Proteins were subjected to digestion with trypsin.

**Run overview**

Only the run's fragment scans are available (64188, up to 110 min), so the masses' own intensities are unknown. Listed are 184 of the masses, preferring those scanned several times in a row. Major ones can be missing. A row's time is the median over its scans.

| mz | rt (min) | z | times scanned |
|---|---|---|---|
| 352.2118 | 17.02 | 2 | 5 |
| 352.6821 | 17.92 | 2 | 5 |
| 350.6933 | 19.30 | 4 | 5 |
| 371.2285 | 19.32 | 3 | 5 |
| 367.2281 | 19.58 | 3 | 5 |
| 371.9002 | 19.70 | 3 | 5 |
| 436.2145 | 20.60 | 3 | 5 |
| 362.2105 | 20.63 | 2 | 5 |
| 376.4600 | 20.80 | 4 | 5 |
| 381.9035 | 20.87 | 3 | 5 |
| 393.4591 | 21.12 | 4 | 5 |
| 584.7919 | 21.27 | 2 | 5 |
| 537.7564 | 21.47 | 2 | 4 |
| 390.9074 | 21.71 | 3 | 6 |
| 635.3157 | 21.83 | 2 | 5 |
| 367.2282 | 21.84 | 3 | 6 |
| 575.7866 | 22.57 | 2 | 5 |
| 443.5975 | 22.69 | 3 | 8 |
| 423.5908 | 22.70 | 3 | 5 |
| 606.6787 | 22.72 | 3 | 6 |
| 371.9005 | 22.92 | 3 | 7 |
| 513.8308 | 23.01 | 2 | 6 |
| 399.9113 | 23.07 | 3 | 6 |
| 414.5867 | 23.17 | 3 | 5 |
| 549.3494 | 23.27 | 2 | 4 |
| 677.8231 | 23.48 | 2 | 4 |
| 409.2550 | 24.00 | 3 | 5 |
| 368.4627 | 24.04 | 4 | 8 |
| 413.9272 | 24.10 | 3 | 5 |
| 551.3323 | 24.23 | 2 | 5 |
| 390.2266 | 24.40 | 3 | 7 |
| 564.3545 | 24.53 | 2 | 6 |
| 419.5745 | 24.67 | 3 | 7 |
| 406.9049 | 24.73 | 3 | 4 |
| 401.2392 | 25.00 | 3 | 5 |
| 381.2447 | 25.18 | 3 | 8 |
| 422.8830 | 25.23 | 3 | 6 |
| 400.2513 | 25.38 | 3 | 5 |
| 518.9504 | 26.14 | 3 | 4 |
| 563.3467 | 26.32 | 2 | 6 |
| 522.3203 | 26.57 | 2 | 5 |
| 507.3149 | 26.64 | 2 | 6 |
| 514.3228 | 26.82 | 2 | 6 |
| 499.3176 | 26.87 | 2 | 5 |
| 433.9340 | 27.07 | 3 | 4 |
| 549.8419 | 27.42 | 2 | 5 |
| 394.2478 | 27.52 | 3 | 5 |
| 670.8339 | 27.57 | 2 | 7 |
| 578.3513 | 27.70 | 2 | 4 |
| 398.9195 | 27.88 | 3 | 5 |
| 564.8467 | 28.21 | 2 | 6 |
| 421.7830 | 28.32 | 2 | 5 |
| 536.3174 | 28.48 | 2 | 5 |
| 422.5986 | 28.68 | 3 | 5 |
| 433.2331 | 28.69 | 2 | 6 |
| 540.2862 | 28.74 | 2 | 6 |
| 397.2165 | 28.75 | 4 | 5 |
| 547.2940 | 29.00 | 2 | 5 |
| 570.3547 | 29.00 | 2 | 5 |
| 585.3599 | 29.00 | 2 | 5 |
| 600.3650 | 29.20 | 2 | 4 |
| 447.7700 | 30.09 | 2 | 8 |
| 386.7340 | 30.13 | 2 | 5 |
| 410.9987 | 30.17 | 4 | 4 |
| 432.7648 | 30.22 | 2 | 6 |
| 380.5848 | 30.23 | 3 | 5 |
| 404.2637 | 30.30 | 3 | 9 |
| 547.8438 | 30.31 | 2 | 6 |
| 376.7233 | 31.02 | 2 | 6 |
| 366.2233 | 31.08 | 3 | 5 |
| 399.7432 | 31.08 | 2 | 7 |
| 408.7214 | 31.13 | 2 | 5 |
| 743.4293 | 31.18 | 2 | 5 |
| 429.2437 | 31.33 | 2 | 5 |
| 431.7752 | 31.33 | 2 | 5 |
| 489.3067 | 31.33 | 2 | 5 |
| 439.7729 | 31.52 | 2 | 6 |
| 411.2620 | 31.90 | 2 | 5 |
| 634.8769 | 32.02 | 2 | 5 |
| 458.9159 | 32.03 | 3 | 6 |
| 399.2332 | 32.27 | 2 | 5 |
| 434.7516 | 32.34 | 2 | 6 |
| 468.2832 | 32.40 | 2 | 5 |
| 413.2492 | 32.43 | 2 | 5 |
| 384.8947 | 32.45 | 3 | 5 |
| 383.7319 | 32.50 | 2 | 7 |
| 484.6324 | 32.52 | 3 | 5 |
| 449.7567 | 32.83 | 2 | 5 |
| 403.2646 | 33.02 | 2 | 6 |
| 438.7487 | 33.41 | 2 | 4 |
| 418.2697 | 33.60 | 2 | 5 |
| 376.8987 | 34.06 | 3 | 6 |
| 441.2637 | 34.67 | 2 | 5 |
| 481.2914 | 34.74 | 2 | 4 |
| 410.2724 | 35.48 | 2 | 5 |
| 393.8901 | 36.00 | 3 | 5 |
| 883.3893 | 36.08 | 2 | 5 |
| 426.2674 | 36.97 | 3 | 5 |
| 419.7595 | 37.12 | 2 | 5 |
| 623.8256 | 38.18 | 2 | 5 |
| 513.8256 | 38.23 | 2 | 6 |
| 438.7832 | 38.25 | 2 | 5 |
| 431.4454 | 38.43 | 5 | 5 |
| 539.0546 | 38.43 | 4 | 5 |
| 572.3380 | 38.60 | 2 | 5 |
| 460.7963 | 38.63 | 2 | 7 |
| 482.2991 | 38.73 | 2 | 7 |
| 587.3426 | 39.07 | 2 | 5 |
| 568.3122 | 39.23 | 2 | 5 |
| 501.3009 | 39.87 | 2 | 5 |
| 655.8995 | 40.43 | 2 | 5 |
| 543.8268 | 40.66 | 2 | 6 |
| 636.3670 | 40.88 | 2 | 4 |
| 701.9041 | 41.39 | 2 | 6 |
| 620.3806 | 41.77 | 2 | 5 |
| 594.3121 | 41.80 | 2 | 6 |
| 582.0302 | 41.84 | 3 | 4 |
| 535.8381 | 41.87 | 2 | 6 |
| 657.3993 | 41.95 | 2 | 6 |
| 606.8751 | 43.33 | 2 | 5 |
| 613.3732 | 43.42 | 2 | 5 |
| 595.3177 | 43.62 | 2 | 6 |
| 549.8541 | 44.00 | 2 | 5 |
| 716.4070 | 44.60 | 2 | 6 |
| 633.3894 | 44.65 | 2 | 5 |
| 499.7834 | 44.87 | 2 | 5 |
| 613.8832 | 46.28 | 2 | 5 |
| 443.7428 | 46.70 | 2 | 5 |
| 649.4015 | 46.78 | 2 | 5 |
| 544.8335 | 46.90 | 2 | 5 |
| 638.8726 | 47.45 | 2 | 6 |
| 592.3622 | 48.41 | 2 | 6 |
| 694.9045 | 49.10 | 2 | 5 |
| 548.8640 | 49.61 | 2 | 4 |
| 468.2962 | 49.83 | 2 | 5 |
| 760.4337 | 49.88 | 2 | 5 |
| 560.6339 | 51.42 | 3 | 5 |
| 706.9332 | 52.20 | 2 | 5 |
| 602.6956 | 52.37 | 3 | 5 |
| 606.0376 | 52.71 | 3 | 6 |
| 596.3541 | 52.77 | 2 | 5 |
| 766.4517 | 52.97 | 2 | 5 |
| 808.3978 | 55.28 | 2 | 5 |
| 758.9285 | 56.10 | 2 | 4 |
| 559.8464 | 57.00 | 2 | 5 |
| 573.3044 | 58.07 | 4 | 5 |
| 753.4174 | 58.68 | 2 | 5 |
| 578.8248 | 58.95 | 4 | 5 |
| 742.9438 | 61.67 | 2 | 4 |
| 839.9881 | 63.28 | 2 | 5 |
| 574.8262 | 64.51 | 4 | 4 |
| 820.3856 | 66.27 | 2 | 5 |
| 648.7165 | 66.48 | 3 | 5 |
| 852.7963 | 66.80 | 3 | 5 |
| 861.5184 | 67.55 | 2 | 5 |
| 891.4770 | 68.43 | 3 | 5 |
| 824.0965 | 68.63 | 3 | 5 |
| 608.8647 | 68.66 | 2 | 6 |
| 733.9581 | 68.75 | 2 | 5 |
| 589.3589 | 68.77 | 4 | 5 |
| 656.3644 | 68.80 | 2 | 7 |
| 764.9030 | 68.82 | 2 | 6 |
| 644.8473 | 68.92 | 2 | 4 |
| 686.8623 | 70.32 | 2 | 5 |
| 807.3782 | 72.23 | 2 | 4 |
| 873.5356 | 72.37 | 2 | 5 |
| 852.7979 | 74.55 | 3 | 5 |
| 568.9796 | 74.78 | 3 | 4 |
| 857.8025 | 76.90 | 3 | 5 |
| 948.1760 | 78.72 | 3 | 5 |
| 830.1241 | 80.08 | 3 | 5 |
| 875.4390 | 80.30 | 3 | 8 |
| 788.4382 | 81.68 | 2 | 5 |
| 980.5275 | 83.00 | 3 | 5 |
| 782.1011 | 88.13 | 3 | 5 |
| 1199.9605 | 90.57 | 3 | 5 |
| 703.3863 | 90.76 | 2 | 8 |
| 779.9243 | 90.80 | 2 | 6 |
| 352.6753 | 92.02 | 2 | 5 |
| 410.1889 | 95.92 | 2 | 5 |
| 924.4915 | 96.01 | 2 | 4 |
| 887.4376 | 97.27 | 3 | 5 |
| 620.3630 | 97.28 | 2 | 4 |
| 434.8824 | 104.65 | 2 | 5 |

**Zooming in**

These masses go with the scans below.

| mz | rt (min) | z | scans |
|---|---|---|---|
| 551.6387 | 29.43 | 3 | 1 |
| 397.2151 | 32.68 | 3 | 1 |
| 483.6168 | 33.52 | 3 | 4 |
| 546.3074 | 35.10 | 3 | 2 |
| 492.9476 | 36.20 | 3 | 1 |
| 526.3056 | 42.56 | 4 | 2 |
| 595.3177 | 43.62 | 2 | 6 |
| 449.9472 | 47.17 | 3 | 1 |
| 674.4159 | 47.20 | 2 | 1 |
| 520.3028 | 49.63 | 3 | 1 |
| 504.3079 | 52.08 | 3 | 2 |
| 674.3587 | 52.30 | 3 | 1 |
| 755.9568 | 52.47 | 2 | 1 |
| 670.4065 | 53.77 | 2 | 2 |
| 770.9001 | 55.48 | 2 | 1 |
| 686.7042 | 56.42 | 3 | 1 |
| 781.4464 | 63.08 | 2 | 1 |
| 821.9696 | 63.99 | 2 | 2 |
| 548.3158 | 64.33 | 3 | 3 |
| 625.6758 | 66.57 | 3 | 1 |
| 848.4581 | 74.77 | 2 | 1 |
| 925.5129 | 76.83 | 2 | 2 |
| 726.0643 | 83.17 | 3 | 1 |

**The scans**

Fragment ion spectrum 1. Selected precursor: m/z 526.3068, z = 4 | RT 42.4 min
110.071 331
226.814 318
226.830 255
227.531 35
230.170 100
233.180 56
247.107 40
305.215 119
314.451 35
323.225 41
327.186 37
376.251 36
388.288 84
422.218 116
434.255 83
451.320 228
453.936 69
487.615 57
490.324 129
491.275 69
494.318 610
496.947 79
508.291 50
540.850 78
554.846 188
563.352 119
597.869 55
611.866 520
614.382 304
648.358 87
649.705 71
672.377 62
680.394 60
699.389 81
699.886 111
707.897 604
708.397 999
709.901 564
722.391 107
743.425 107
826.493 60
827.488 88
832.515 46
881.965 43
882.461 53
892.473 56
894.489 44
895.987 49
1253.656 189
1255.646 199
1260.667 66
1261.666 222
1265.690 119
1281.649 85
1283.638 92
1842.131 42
What each peak is: 451.320 is y1 +K(tmtpro), 614.382 is y2 +Y, 743.425 is y3 +E, 434.255 is b1 +(tmtpro)-E, 490.324 is b3++ +LK(tmtpro), 554.846 is b4++ +E, 611.866 is b5++ +N, 680.394 is b6++ +H, 453.936 is b6+++, 496.947 is b7+++ +E, 110.071 is immonium H, 305.215 is tag ion
Interpretation: (tmtpro)-ELK(tmtpro)ENHEYK(tmtpro) - 0.99

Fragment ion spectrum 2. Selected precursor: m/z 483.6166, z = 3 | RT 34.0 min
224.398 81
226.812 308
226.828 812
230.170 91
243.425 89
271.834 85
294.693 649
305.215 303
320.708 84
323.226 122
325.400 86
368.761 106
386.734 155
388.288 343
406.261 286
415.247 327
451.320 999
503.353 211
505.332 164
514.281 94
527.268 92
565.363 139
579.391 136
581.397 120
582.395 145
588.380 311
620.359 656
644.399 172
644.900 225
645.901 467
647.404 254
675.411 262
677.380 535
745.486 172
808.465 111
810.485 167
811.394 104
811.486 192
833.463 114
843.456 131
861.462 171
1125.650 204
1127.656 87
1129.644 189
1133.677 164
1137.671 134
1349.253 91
What each peak is: 451.320 is y1 +K(tmtpro), 588.380 is y2 +H, 294.693 is y2++, 675.411 is y3 +S, 386.734 is y4++ +P, 415.247 is y5++ +G, 406.261 is b1 +(tmtpro)-T, 505.332 is b2 +V, 620.359 is b3 +D, 677.380 is b4 +G, 861.462 is b6 +PS, 843.456 is b6-H2O, 305.215 is tag ion
Interpretation: (tmtpro)-TVDGPSHK(tmtpro) - 0.99

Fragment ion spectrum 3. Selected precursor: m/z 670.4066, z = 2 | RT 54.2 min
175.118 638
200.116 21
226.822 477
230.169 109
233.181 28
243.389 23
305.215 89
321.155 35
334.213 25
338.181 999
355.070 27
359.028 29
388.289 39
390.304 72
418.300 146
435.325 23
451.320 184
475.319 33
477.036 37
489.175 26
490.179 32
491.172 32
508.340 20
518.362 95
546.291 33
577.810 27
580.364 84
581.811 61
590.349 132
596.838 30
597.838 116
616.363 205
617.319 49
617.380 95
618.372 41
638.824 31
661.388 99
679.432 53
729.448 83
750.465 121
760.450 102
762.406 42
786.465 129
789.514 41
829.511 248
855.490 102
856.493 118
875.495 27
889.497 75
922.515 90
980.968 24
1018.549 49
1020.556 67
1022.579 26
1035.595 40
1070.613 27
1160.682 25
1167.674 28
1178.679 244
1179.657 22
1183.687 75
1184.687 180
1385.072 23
What each peak is: 451.320 is y1 +K(tmtpro), 580.364 is y2 +E, 679.432 is y3 +V, 750.465 is y4 +A, 922.515 is y6 +GD, 418.300 is b1 +(tmtpro)-L, 475.319 is b2 +G, 590.349 is b3 +D, 661.388 is b4 +A, 760.450 is b5 +V, 889.497 is b6 +E, 390.304 is a1, 305.215 is tag ion
Interpretation: (tmtpro)-LGDAVEK(tmtpro) - 0.99

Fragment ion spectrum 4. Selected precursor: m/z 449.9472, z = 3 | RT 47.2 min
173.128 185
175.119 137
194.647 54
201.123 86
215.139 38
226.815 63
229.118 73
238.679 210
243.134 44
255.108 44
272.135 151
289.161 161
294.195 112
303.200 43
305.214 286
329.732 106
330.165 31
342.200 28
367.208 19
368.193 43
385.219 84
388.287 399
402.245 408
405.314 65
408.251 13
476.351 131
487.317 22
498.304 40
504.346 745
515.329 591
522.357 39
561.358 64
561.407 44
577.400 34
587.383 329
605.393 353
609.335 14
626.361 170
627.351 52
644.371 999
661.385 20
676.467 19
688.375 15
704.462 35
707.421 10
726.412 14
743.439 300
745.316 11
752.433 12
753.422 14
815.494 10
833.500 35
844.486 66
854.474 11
What each peak is: 175.119 is y1 +R, 289.161 is y2 +N, 402.245 is y3 +L, 515.329 is y4 +L, 644.371 is y5 +E, 743.439 is y6 +V, 844.486 is y7 +T, 504.346 is b2 +K(tmtpro)A, 605.393 is b3 +T, 303.200 is b3++, 704.462 is b4 +V, 833.500 is b5 +E, 272.135 is y2-NH3, 385.219 is y3-NH3, 498.304 is y4-NH3, 626.361 is y5-H2O, 726.412 is y6-NH3, 487.317 is b2-NH3, 587.383 is b3-H2O, 294.195 is b3-H2O++, 815.494 is b5-H2O, 408.251 is b5-H2O++, 405.314 is a1, 476.351 is a2, 577.400 is a3, 676.467 is a4, 173.128 is TV-CO internal, 201.123 is TV internal, 215.139 is EL-CO internal, 229.118 is VE internal, 243.134 is EL internal, 330.165 is TVE internal, 342.200 is VEL internal, 305.214 is tag ion
Interpretation: K(tmtpro)ATVELLNR - 0.90; else (tmtpro)-KATVELLNR - 0.05

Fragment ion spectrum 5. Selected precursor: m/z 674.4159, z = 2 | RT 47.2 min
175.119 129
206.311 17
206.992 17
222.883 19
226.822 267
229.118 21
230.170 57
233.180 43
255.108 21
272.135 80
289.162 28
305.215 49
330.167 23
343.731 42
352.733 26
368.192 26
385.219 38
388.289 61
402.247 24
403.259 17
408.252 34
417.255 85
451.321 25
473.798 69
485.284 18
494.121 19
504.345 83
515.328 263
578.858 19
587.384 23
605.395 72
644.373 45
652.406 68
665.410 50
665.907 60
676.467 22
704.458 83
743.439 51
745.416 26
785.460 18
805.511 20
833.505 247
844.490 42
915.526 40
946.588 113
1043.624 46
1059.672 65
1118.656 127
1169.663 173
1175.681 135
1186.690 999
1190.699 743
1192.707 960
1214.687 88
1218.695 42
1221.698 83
The same neutral mass as scan 4, at another charge and at about the same time. The peaks in common include that scan's b5, y1, y2, y3, y4, y5, y6 and y7.
What each peak is: 175.119 is y1 +R, 289.162 is y2 +N, 402.247 is y3 +L, 515.328 is y4 +L, 644.373 is y5 +E, 743.439 is y6 +V, 844.490 is y7 +T, 915.526 is y8 +A, 504.345 is b2 +K(tmtpro)A, 605.395 is b3 +T, 704.458 is b4 +V, 352.733 is b4++, 833.505 is b5 +E, 417.255 is b5++, 946.588 is b6 +L, 473.798 is b6++, 1059.672 is b7 +L, 272.135 is y2-NH3, 385.219 is y3-NH3, 587.384 is b3-H2O, 343.731 is b4-H2O++, 408.252 is b5-H2O++, 676.467 is a4, 805.511 is a5, 665.410 is precursor-H2O++, 665.907 is precursor-NH3++, 330.167 is TVE internal, 305.215 is tag ion
Interpretation: K(tmtpro)ATVELLNR - 0.50; else (tmtpro)-KATVELLNR - 0.45

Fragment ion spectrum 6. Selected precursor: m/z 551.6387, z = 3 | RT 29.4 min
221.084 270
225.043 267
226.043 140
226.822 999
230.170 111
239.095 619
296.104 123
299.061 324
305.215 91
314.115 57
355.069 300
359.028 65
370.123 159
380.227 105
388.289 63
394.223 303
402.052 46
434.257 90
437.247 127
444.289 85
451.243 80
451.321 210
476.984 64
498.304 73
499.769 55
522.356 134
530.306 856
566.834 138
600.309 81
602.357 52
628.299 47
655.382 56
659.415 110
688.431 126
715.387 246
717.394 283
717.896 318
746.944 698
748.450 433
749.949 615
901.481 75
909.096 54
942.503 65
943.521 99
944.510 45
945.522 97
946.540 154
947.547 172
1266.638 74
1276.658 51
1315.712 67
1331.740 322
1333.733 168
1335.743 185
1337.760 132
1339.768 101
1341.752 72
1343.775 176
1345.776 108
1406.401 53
What each peak is: 451.321 is y1 +K(tmtpro), 655.382 is y3 +GM(ox), 394.223 is b4++, 901.481 is b5 +N, 451.243 is b5++, 499.769 is b6++ +P, 688.431 is y4-CH4SO, 530.306 is precursor-CH4SO+++, 305.215 is tag ion
Interpretation: (tmtpro)-RPNDNPGM(ox)K(tmtpro) - 0.90

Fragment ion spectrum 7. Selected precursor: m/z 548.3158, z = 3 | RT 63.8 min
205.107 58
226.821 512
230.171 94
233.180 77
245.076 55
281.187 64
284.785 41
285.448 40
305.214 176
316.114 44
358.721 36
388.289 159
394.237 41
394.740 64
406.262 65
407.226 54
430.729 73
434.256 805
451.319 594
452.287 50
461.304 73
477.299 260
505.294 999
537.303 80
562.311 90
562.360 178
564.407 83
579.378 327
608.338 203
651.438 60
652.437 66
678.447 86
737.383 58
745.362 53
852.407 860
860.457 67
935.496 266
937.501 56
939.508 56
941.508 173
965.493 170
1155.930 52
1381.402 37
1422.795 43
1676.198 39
What each peak is: 451.319 is y1 +K(tmtpro), 579.378 is y2 +Q, 678.447 is y3 +V, 537.303 is b2 +(tmtpro)-MT, 608.338 is b3 +A, 737.383 is b4 +E, 852.407 is b5 +D, 965.493 is b6 +L, 937.501 is a6, 316.114 is AED internal, 305.214 is tag ion
Interpretation: (tmtpro)-MTAEDLVQK(tmtpro) - 0.99

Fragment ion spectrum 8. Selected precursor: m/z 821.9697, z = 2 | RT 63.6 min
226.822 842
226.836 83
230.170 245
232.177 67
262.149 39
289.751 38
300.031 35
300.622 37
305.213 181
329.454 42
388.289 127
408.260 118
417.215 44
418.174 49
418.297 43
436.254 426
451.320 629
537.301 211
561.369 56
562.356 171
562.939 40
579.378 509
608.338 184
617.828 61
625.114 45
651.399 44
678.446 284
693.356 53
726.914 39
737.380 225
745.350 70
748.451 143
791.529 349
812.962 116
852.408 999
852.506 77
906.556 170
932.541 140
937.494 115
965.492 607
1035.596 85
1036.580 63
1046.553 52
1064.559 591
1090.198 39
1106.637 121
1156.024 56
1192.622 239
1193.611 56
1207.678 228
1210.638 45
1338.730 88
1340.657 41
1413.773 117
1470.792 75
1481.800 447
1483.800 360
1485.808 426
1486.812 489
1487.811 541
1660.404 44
Same neutral mass as scan 7, at another charge and at about the same time. Recurring here: scan 7's b2, b3, b4, b5, b6, y1, y2 and y3.
What each peak is: 451.320 is y1 +K(tmtpro), 579.378 is y2 +Q, 678.446 is y3 +V, 791.529 is y4 +L, 906.556 is y5 +D, 1035.596 is y6 +E, 1106.637 is y7 +A, 1207.678 is y8 +T, 436.254 is b1 +(tmtpro)-M, 537.301 is b2 +T, 608.338 is b3 +A, 737.380 is b4 +E, 852.408 is b5 +D, 965.492 is b6 +L, 1064.559 is b7 +V, 1192.622 is b8 +Q, 561.369 is y2-H2O, 562.356 is y2-NH3, 1046.553 is b7-H2O, 408.260 is a1, 937.494 is a6, 812.962 is precursor-H2O++, 305.213 is tag ion
Interpretation: (tmtpro)-MTAEDLVQK(tmtpro) - 0.99

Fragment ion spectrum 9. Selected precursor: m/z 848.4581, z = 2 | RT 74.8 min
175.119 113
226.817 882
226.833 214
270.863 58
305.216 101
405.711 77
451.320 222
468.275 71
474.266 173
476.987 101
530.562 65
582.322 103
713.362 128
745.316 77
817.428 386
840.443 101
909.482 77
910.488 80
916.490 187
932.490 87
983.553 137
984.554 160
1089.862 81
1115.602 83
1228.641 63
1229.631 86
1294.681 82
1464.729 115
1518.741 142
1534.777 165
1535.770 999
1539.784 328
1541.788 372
What each peak is: 175.119 is y1 +R, 474.266 is y4 +AVE, 983.553 is y9, 1228.641 is y11 +NM, 468.275 is b1 +(tmtpro)-Y, 582.322 is b2 +N, 713.362 is b3 +M, 909.482 is b5 +PV, 305.216 is tag ion, 910.488 is b5 isotope, 984.554 is y9 isotope
Interpretation: (tmtpro)-YNMPVIAEAVER - 0.90

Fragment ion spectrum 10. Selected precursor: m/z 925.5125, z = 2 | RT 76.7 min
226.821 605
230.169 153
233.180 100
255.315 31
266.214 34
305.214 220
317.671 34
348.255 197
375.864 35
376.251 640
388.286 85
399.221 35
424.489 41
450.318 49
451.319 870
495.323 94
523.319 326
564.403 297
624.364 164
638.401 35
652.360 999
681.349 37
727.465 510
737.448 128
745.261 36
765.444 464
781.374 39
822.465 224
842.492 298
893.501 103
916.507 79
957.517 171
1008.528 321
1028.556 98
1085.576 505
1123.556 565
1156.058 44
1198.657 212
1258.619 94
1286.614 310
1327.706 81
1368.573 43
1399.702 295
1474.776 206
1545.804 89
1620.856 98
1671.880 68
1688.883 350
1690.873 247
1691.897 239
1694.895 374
What each peak is: 451.319 is y1 +K(tmtpro), 564.403 is y2 +I, 727.465 is y3 +Y, 842.492 is y4 +D, 957.517 is y5 +D, 1028.556 is y6 +A, 1085.576 is y7 +G, 1198.657 is y8 +I, 1327.706 is y9 +E, 1474.776 is y10 +F, 376.251 is b1 +(tmtpro)-A, 523.319 is b2 +F, 652.360 is b3 +E, 765.444 is b4 +I, 822.465 is b5 +G, 893.501 is b6 +A, 1008.528 is b7 +D, 1123.556 is b8 +D, 1286.614 is b9 +Y, 1399.702 is b10 +I, 348.255 is a1, 495.323 is a2, 624.364 is a3, 737.448 is a4, 1258.619 is a9, 916.507 is precursor-H2O++, 305.214 is tag ion
Interpretation: (tmtpro)-AFEIGADDYIK(tmtpro) - 0.99

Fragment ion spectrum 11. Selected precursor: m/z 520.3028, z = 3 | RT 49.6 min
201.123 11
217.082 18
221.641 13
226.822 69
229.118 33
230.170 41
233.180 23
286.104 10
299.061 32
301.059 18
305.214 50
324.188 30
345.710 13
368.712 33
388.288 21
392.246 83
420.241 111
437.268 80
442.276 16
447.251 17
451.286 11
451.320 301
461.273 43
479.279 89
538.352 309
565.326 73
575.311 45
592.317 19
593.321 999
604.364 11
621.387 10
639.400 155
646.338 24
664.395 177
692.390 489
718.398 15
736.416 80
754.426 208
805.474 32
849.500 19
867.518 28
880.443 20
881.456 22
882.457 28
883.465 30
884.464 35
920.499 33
What each peak is: 451.320 is y1 +K(tmtpro), 538.352 is y2 +S, 639.400 is y3 +T, 754.426 is y4 +D, 867.518 is y5 +L, 392.246 is b1 +(tmtpro)-S, 479.279 is b2 +S, 593.321 is b3 +N, 692.390 is b4 +V, 805.474 is b5 +L, 920.499 is b6 +D, 621.387 is y3-H2O, 736.416 is y4-H2O, 368.712 is y4-H2O++, 849.500 is y5-H2O, 575.311 is b3-H2O, 451.286 is a2, 565.326 is a3, 664.395 is a4, 201.123 is LD-CO internal, 217.082 is DT internal, 229.118 is LD internal, 305.214 is tag ion
Interpretation: (tmtpro)-SSNVLDTSK(tmtpro) - 0.99

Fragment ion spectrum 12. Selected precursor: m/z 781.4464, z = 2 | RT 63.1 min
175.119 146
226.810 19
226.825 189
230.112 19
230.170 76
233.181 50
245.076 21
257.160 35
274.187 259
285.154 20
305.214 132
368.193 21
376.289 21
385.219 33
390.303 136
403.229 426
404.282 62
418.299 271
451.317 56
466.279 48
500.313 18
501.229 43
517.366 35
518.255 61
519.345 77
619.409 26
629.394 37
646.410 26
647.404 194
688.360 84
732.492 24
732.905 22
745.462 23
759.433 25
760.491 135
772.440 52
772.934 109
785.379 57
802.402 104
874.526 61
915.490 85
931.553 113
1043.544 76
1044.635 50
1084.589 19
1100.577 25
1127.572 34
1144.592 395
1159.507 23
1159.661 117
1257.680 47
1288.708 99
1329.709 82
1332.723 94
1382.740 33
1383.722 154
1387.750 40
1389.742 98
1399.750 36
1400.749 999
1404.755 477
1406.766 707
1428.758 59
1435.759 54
What each peak is: 175.119 is y1 +R, 274.187 is y2 +V, 403.229 is y3 +E, 518.255 is y4 +D, 688.360 is y6 +GI, 802.402 is y7 +N, 915.490 is y8 +I, 1043.544 is y9 +Q, 1144.592 is y10 +T, 418.299 is b1 +(tmtpro)-I, 519.345 is b2 +T, 647.404 is b3 +Q, 760.491 is b4 +I, 874.526 is b5 +N, 931.553 is b6 +G, 1044.635 is b7 +I, 1159.661 is b8 +D, 1288.708 is b9 +E, 257.160 is y2-NH3, 385.219 is y3-H2O, 501.229 is y4-NH3, 785.379 is y7-NH3, 1127.572 is y10-NH3, 629.394 is b3-H2O, 390.303 is a1, 619.409 is a3, 732.492 is a4, 772.440 is precursor-H2O++, 772.934 is precursor-NH3++, 230.112 is TQ internal, 245.076 is DE internal, 285.154 is ING internal, 305.214 is tag ion
Interpretation: (tmtpro)-ITQINGIDEVR - 0.99

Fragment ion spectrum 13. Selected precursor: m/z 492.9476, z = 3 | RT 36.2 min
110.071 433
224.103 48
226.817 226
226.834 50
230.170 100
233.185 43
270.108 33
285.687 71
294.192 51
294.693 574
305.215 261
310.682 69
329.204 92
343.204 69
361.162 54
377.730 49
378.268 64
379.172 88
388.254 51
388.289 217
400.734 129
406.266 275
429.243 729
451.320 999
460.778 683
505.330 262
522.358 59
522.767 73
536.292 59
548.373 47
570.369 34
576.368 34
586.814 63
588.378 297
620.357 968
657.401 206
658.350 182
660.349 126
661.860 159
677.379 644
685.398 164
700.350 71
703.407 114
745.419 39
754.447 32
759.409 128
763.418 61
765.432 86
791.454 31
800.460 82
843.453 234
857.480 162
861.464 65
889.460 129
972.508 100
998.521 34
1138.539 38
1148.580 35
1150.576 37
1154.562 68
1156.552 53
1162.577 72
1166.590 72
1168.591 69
Against scan 2, this peptide measures about 27.99 Da heavier. Recurring here: scan 2's b1, b2, b3, b4, y1, y2 and y2++. Moved by the same mass, divided by the ion's charge: that scan's b6 to 889.460, y3 to 703.407, y4++ to 400.734, y5++ to 429.243.
What each peak is: 451.320 is y1 +K(tmtpro), 588.378 is y2 +H, 294.693 is y2++, 703.407 is y3 +S(fo), 800.460 is y4 +P, 400.734 is y4++, 857.480 is y5 +G, 429.243 is y5++, 972.508 is y6 +D, 536.292 is y7++ +V, 406.266 is b1 +(tmtpro)-T, 505.330 is b2 +V, 620.357 is b3 +D, 677.379 is b4 +G, 889.460 is b6 +PS(fo), 570.369 is y2-H2O, 685.398 is y3-H2O, 343.204 is y3-H2O++, 378.268 is a1, 861.464 is a6, 270.108 is DGP internal, 110.071 is immonium H, 305.215 is tag ion
Interpretation: (tmtpro)-TVDGPS(fo)HK(tmtpro) - 0.90

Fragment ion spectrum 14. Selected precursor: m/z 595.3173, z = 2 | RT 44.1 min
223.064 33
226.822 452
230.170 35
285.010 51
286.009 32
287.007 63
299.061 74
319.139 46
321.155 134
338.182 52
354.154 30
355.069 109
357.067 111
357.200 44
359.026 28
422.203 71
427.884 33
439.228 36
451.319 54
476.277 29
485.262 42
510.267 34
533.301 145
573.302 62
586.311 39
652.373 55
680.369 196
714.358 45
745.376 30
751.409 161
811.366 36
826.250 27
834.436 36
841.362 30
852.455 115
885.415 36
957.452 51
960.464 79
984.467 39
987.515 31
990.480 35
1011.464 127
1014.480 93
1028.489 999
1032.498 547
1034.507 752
What each peak is: 338.182 is y2 +YR, 439.228 is y3 +T, 510.267 is y4 +A, 714.358 is y6 +GF, 476.277 is b2 +(tmtpro)-GN, 533.301 is b3 +G, 680.369 is b4 +F, 751.409 is b5 +A, 852.455 is b6 +T, 321.155 is y2-NH3, 422.203 is y3-NH3, 811.366 is y7-NH3, 834.436 is b6-H2O, 652.373 is a4, 586.311 is precursor-H2O++, 319.139 is NGF internal
Interpretation: (tmtpro)-GNGFATYR - 0.99

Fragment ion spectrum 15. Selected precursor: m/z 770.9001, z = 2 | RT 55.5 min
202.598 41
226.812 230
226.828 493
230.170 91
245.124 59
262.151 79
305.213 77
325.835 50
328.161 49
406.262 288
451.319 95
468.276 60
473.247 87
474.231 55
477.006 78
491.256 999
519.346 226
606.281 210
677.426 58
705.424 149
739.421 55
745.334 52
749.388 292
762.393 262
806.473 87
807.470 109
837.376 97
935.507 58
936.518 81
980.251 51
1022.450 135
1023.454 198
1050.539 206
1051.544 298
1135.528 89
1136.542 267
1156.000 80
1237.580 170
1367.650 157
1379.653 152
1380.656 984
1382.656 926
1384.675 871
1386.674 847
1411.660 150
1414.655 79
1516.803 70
What each peak is: 262.151 is y2 +SR, 491.256 is y4 +QT, 606.281 is y5 +D, 1022.450 is y8 +WTE, 1135.528 is y9 +L, 406.262 is b1 +(tmtpro)-T, 519.346 is b2 +L, 705.424 is b3 +W, 806.473 is b4 +T, 935.507 is b5 +E, 1050.539 is b6 +D, 245.124 is y2-NH3, 473.247 is y4-H2O, 474.231 is y4-NH3, 677.426 is a3, 762.393 is precursor-NH3++, 305.213 is tag ion
Interpretation: (tmtpro)-TLWTEDQTSR - 0.99

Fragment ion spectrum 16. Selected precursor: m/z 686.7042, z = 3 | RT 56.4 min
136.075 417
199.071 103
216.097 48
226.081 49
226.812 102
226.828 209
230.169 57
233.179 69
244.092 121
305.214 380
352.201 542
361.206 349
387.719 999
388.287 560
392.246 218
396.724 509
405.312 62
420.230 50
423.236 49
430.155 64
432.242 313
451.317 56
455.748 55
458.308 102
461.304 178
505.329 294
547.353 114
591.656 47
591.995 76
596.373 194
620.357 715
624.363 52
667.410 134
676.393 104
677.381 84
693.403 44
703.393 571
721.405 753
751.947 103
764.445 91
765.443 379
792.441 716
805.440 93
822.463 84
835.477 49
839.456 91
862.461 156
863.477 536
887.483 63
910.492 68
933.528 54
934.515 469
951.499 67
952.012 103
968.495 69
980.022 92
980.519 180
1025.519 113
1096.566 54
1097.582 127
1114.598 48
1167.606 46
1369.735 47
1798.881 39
What each peak is: no ion series assigned
Interpretation: no reliable match

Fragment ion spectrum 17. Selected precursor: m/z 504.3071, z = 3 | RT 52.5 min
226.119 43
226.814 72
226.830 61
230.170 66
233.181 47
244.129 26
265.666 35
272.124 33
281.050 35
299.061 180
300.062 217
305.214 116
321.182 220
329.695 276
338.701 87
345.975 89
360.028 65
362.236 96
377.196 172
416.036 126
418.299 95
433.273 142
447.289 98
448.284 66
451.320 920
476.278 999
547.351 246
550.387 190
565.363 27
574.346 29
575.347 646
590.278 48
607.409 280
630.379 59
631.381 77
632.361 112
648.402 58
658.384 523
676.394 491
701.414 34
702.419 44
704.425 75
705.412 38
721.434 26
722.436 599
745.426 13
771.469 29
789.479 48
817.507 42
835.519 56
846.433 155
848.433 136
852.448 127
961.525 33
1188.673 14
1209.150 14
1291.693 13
What each peak is: 451.320 is y1 +K(tmtpro), 550.387 is y2 +V, 607.409 is y3 +G, 722.436 is y4 +N(deam), 835.519 is y5 +I, 362.236 is b1 +(tmtpro)-G, 476.278 is b2 +N, 575.347 is b3 +V, 676.394 is b4 +T, 789.479 is b5 +I, 961.525 is b7 +N(deam)G, 704.425 is y4-H2O, 705.412 is y4-NH3, 658.384 is b4-H2O, 771.469 is b5-H2O, 448.284 is a2, 547.351 is a3, 648.402 is a4, 272.124 is N(deam)GV internal, 305.214 is tag ion
Interpretation: (tmtpro)-GNVTIN(deam)GVK(tmtpro) - 0.99

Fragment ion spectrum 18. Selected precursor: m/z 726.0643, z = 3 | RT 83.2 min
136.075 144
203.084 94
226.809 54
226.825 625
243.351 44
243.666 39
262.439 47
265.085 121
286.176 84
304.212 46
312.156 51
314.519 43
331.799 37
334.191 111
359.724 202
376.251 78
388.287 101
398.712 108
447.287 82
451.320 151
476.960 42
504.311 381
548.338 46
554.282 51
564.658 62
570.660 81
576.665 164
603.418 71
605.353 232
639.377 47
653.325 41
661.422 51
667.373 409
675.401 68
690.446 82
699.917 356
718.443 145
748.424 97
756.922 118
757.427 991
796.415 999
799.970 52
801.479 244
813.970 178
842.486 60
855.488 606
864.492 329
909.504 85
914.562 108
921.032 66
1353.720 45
What each peak is: 265.085 is y2 +MD, 376.251 is b1 +(tmtpro)-A, 447.287 is b2 +A, 504.311 is b3 +G, 667.373 is b4 +Y, 796.415 is b5 +E, 909.504 is b6 +L, 699.917 is b8++ +GK(tmtpro), 757.427 is b9++ +D, 813.970 is b10++ +I, 864.492 is b11++ +T, 921.032 is b12++ +L, 748.424 is b9-H2O++, 855.488 is b11-H2O++, 639.377 is a4, 203.084 is AM internal, 286.176 is TLA internal, 548.338 is K(tmtpro)D internal, 603.418 is LGK(tmtpro) internal, 605.353 is GK(tmtpro)D internal, 661.422 is K(tmtpro)DI internal, 718.443 is LGK(tmtpro)D internal, 136.075 is immonium Y
Interpretation: (tmtpro)-AAGYELGK(tmtpro)DITLAMD - 0.99

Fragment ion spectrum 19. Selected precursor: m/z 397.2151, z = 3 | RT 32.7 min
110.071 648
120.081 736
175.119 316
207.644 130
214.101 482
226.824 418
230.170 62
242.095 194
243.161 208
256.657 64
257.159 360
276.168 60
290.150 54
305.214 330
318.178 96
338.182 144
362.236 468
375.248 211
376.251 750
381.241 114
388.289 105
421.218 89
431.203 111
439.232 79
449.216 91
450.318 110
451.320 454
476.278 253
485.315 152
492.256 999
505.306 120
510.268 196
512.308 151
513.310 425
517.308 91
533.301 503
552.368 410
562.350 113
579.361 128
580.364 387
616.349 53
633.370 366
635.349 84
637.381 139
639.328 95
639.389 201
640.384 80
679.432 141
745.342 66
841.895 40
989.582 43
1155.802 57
Same neutral mass as scan 14, in a different charge state, but 11 min earlier. Recurring here: that scan's b2, b3, y2, y3 and y4.
What each peak is: 175.119 is y1 +R, 338.182 is y2 +Y, 439.232 is y3 +T, 510.268 is y4 +A, 362.236 is b1 +(tmtpro)-G, 476.278 is b2 +N, 533.301 is b3 +G, 421.218 is y3-H2O, 492.256 is y4-H2O, 639.328 is y5-H2O, 505.306 is a3, 120.081 is immonium F, 305.214 is tag ion
Interpretation: (tmtpro)-GNGFATYR - 0.99

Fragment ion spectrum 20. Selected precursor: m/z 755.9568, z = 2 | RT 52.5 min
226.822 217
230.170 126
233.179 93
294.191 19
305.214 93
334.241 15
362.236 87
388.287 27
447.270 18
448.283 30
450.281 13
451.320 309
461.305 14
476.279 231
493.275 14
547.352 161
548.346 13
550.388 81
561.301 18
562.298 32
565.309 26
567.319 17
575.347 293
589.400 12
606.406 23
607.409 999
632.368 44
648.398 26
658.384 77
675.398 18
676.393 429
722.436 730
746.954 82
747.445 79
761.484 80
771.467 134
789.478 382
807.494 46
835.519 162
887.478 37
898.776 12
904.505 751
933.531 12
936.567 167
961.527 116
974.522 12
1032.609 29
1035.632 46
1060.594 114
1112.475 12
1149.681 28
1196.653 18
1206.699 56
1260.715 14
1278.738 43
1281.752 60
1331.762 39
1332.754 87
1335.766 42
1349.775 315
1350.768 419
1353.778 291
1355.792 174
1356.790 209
The same neutral mass as scan 17, at another charge and at about the same time. The peaks in common include that scan's b4, b5, b7, y1, y2, y3, y4 and y5.
What each peak is: 451.320 is y1 +K(tmtpro), 550.388 is y2 +V, 607.409 is y3 +G, 722.436 is y4 +N(deam), 835.519 is y5 +I, 936.567 is y6 +T, 1035.632 is y7 +V, 1149.681 is y8 +N, 362.236 is b1 +(tmtpro)-G, 476.279 is b2 +N, 575.347 is b3 +V, 676.393 is b4 +T, 789.478 is b5 +I, 904.505 is b6 +N(deam), 961.527 is b7 +G, 1060.594 is b8 +V, 589.400 is y3-H2O, 658.384 is b4-H2O, 771.467 is b5-H2O, 887.478 is b6-NH3, 334.241 is a1, 448.283 is a2, 547.352 is a3, 648.398 is a4, 761.484 is a5, 933.531 is a7, 746.954 is precursor-H2O++, 747.445 is precursor-NH3++, 305.214 is tag ion
Interpretation: (tmtpro)-GNVTIN(deam)GVK(tmtpro) - 0.99

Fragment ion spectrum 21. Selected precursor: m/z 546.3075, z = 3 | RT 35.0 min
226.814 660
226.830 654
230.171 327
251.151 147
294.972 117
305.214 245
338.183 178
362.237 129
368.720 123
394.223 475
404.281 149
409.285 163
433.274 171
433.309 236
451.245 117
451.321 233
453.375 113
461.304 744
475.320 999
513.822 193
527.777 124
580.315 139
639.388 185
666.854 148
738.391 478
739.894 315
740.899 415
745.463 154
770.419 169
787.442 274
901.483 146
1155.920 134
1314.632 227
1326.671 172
Relative to scan 6, this peptide measures about 15.99 Da lighter. The peaks in common include that scan's b4++, b5, b5++ and y1. Moved by the same mass: that scan's y3 to 639.388.
What each peak is: 451.321 is y1 +K(tmtpro), 639.388 is y3 +GM, 368.720 is y4++ +P, 787.442 is b4, 394.223 is b4++, 901.483 is b5 +N, 451.245 is b5++, 433.309 is y1-H2O, 770.419 is b4-NH3, 305.214 is tag ion
Interpretation: (tmtpro)-RPNDNPGMK(tmtpro) - 0.98

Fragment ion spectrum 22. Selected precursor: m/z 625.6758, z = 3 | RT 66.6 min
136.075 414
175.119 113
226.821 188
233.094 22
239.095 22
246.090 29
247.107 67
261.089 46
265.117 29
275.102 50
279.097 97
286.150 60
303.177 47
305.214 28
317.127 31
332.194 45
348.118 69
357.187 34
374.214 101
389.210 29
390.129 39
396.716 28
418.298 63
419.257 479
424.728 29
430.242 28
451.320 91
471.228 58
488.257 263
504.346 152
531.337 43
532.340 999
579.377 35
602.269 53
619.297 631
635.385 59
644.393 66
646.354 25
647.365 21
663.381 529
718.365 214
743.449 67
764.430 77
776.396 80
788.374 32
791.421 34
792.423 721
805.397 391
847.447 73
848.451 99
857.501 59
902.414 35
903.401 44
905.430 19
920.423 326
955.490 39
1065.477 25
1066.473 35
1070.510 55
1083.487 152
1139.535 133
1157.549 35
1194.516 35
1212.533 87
What each peak is: 175.119 is y1 +R, 430.242 is y4 +PTG, 776.396 is y8, 905.430 is y9 +E, 418.298 is b1 +(tmtpro)-L, 644.393 is b3 +PE, 857.501 is b5 +VN, 305.214 is tag ion
Interpretation: (tmtpro)-LPEVNLESSATPTGR - 0.80
Probably co-isolated: (tmtpro)-NLMEYDSVMNAQR/3 at m/z 625.64, with 303.177 is y2, 374.214 is y3, 488.257 is y4, 532.340 is b2, 619.297 is y5, 663.381 is b3, 718.365 is y6, 792.423 is b4, 805.397 is y7, 920.423 is y8, 955.490 is b5, 1070.510 is b6, 1083.487 is y9, 1157.549 is b7, 1212.533 is y10

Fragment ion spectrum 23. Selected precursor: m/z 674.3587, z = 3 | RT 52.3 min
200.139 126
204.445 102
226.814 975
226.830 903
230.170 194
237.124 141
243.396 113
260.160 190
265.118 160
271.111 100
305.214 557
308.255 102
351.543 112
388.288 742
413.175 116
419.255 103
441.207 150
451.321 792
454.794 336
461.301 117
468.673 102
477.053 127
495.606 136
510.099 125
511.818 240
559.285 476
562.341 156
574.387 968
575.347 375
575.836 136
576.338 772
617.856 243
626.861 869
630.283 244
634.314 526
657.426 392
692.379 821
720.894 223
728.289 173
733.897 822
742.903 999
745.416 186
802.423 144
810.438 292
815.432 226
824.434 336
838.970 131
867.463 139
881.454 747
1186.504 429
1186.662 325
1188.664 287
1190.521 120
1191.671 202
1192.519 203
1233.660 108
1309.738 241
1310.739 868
What each peak is: 260.160 is y2 +IQ, 419.255 is b1 +(tmtpro)-N, 454.794 is b3++ +GK(tmtpro), 511.818 is b4++ +N, 576.338 is b5++ +E, 626.861 is b6++ +T, 692.379 is b7++ +M, 742.903 is b8++ +T, 824.434 is b9++ +Y, 881.454 is b10++ +N, 617.856 is b6-H2O++, 733.897 is b8-H2O++, 815.432 is b9-H2O++, 305.214 is tag ion
Interpretation: (tmtpro)-NGK(tmtpro)NETMTYNIQ - 0.99

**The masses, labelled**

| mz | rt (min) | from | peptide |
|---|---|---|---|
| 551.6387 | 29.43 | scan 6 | (tmtpro)-RPNDNPGM(ox)K(tmtpro) |
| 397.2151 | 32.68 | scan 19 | (tmtpro)-GNGFATYR |
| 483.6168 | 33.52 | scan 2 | (tmtpro)-TVDGPSHK(tmtpro) |
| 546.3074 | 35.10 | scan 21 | (tmtpro)-RPNDNPGMK(tmtpro) |
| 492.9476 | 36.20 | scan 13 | (tmtpro)-TVDGPS(fo)HK(tmtpro) |
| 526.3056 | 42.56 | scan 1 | (tmtpro)-ELK(tmtpro)ENHEYK(tmtpro) |
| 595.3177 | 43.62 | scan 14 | (tmtpro)-GNGFATYR |
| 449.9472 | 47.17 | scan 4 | K(tmtpro)ATVELLNR (site uncertain) |
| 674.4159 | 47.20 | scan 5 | K(tmtpro)ATVELLNR (site uncertain) |
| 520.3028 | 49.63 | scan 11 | (tmtpro)-SSNVLDTSK(tmtpro) |
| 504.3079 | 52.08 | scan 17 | (tmtpro)-GNVTIN(deam)GVK(tmtpro) |
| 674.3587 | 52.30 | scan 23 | (tmtpro)-NGK(tmtpro)NETMTYNIQ |
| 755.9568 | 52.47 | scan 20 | (tmtpro)-GNVTIN(deam)GVK(tmtpro) |
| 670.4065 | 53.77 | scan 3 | (tmtpro)-LGDAVEK(tmtpro) |
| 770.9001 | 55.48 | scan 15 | (tmtpro)-TLWTEDQTSR |
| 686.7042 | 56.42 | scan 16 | unlabelled |
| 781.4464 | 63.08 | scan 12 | (tmtpro)-ITQINGIDEVR |
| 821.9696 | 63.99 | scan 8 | (tmtpro)-MTAEDLVQK(tmtpro) |
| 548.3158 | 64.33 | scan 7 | (tmtpro)-MTAEDLVQK(tmtpro) |
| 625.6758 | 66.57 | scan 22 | (tmtpro)-LPEVNLESSATPTGR (uncertain) |
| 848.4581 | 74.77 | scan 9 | (tmtpro)-YNMPVIAEAVER |
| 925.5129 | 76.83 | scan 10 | (tmtpro)-AFEIGADDYIK(tmtpro) |
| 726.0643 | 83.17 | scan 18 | (tmtpro)-AAGYELGK(tmtpro)DITLAMD |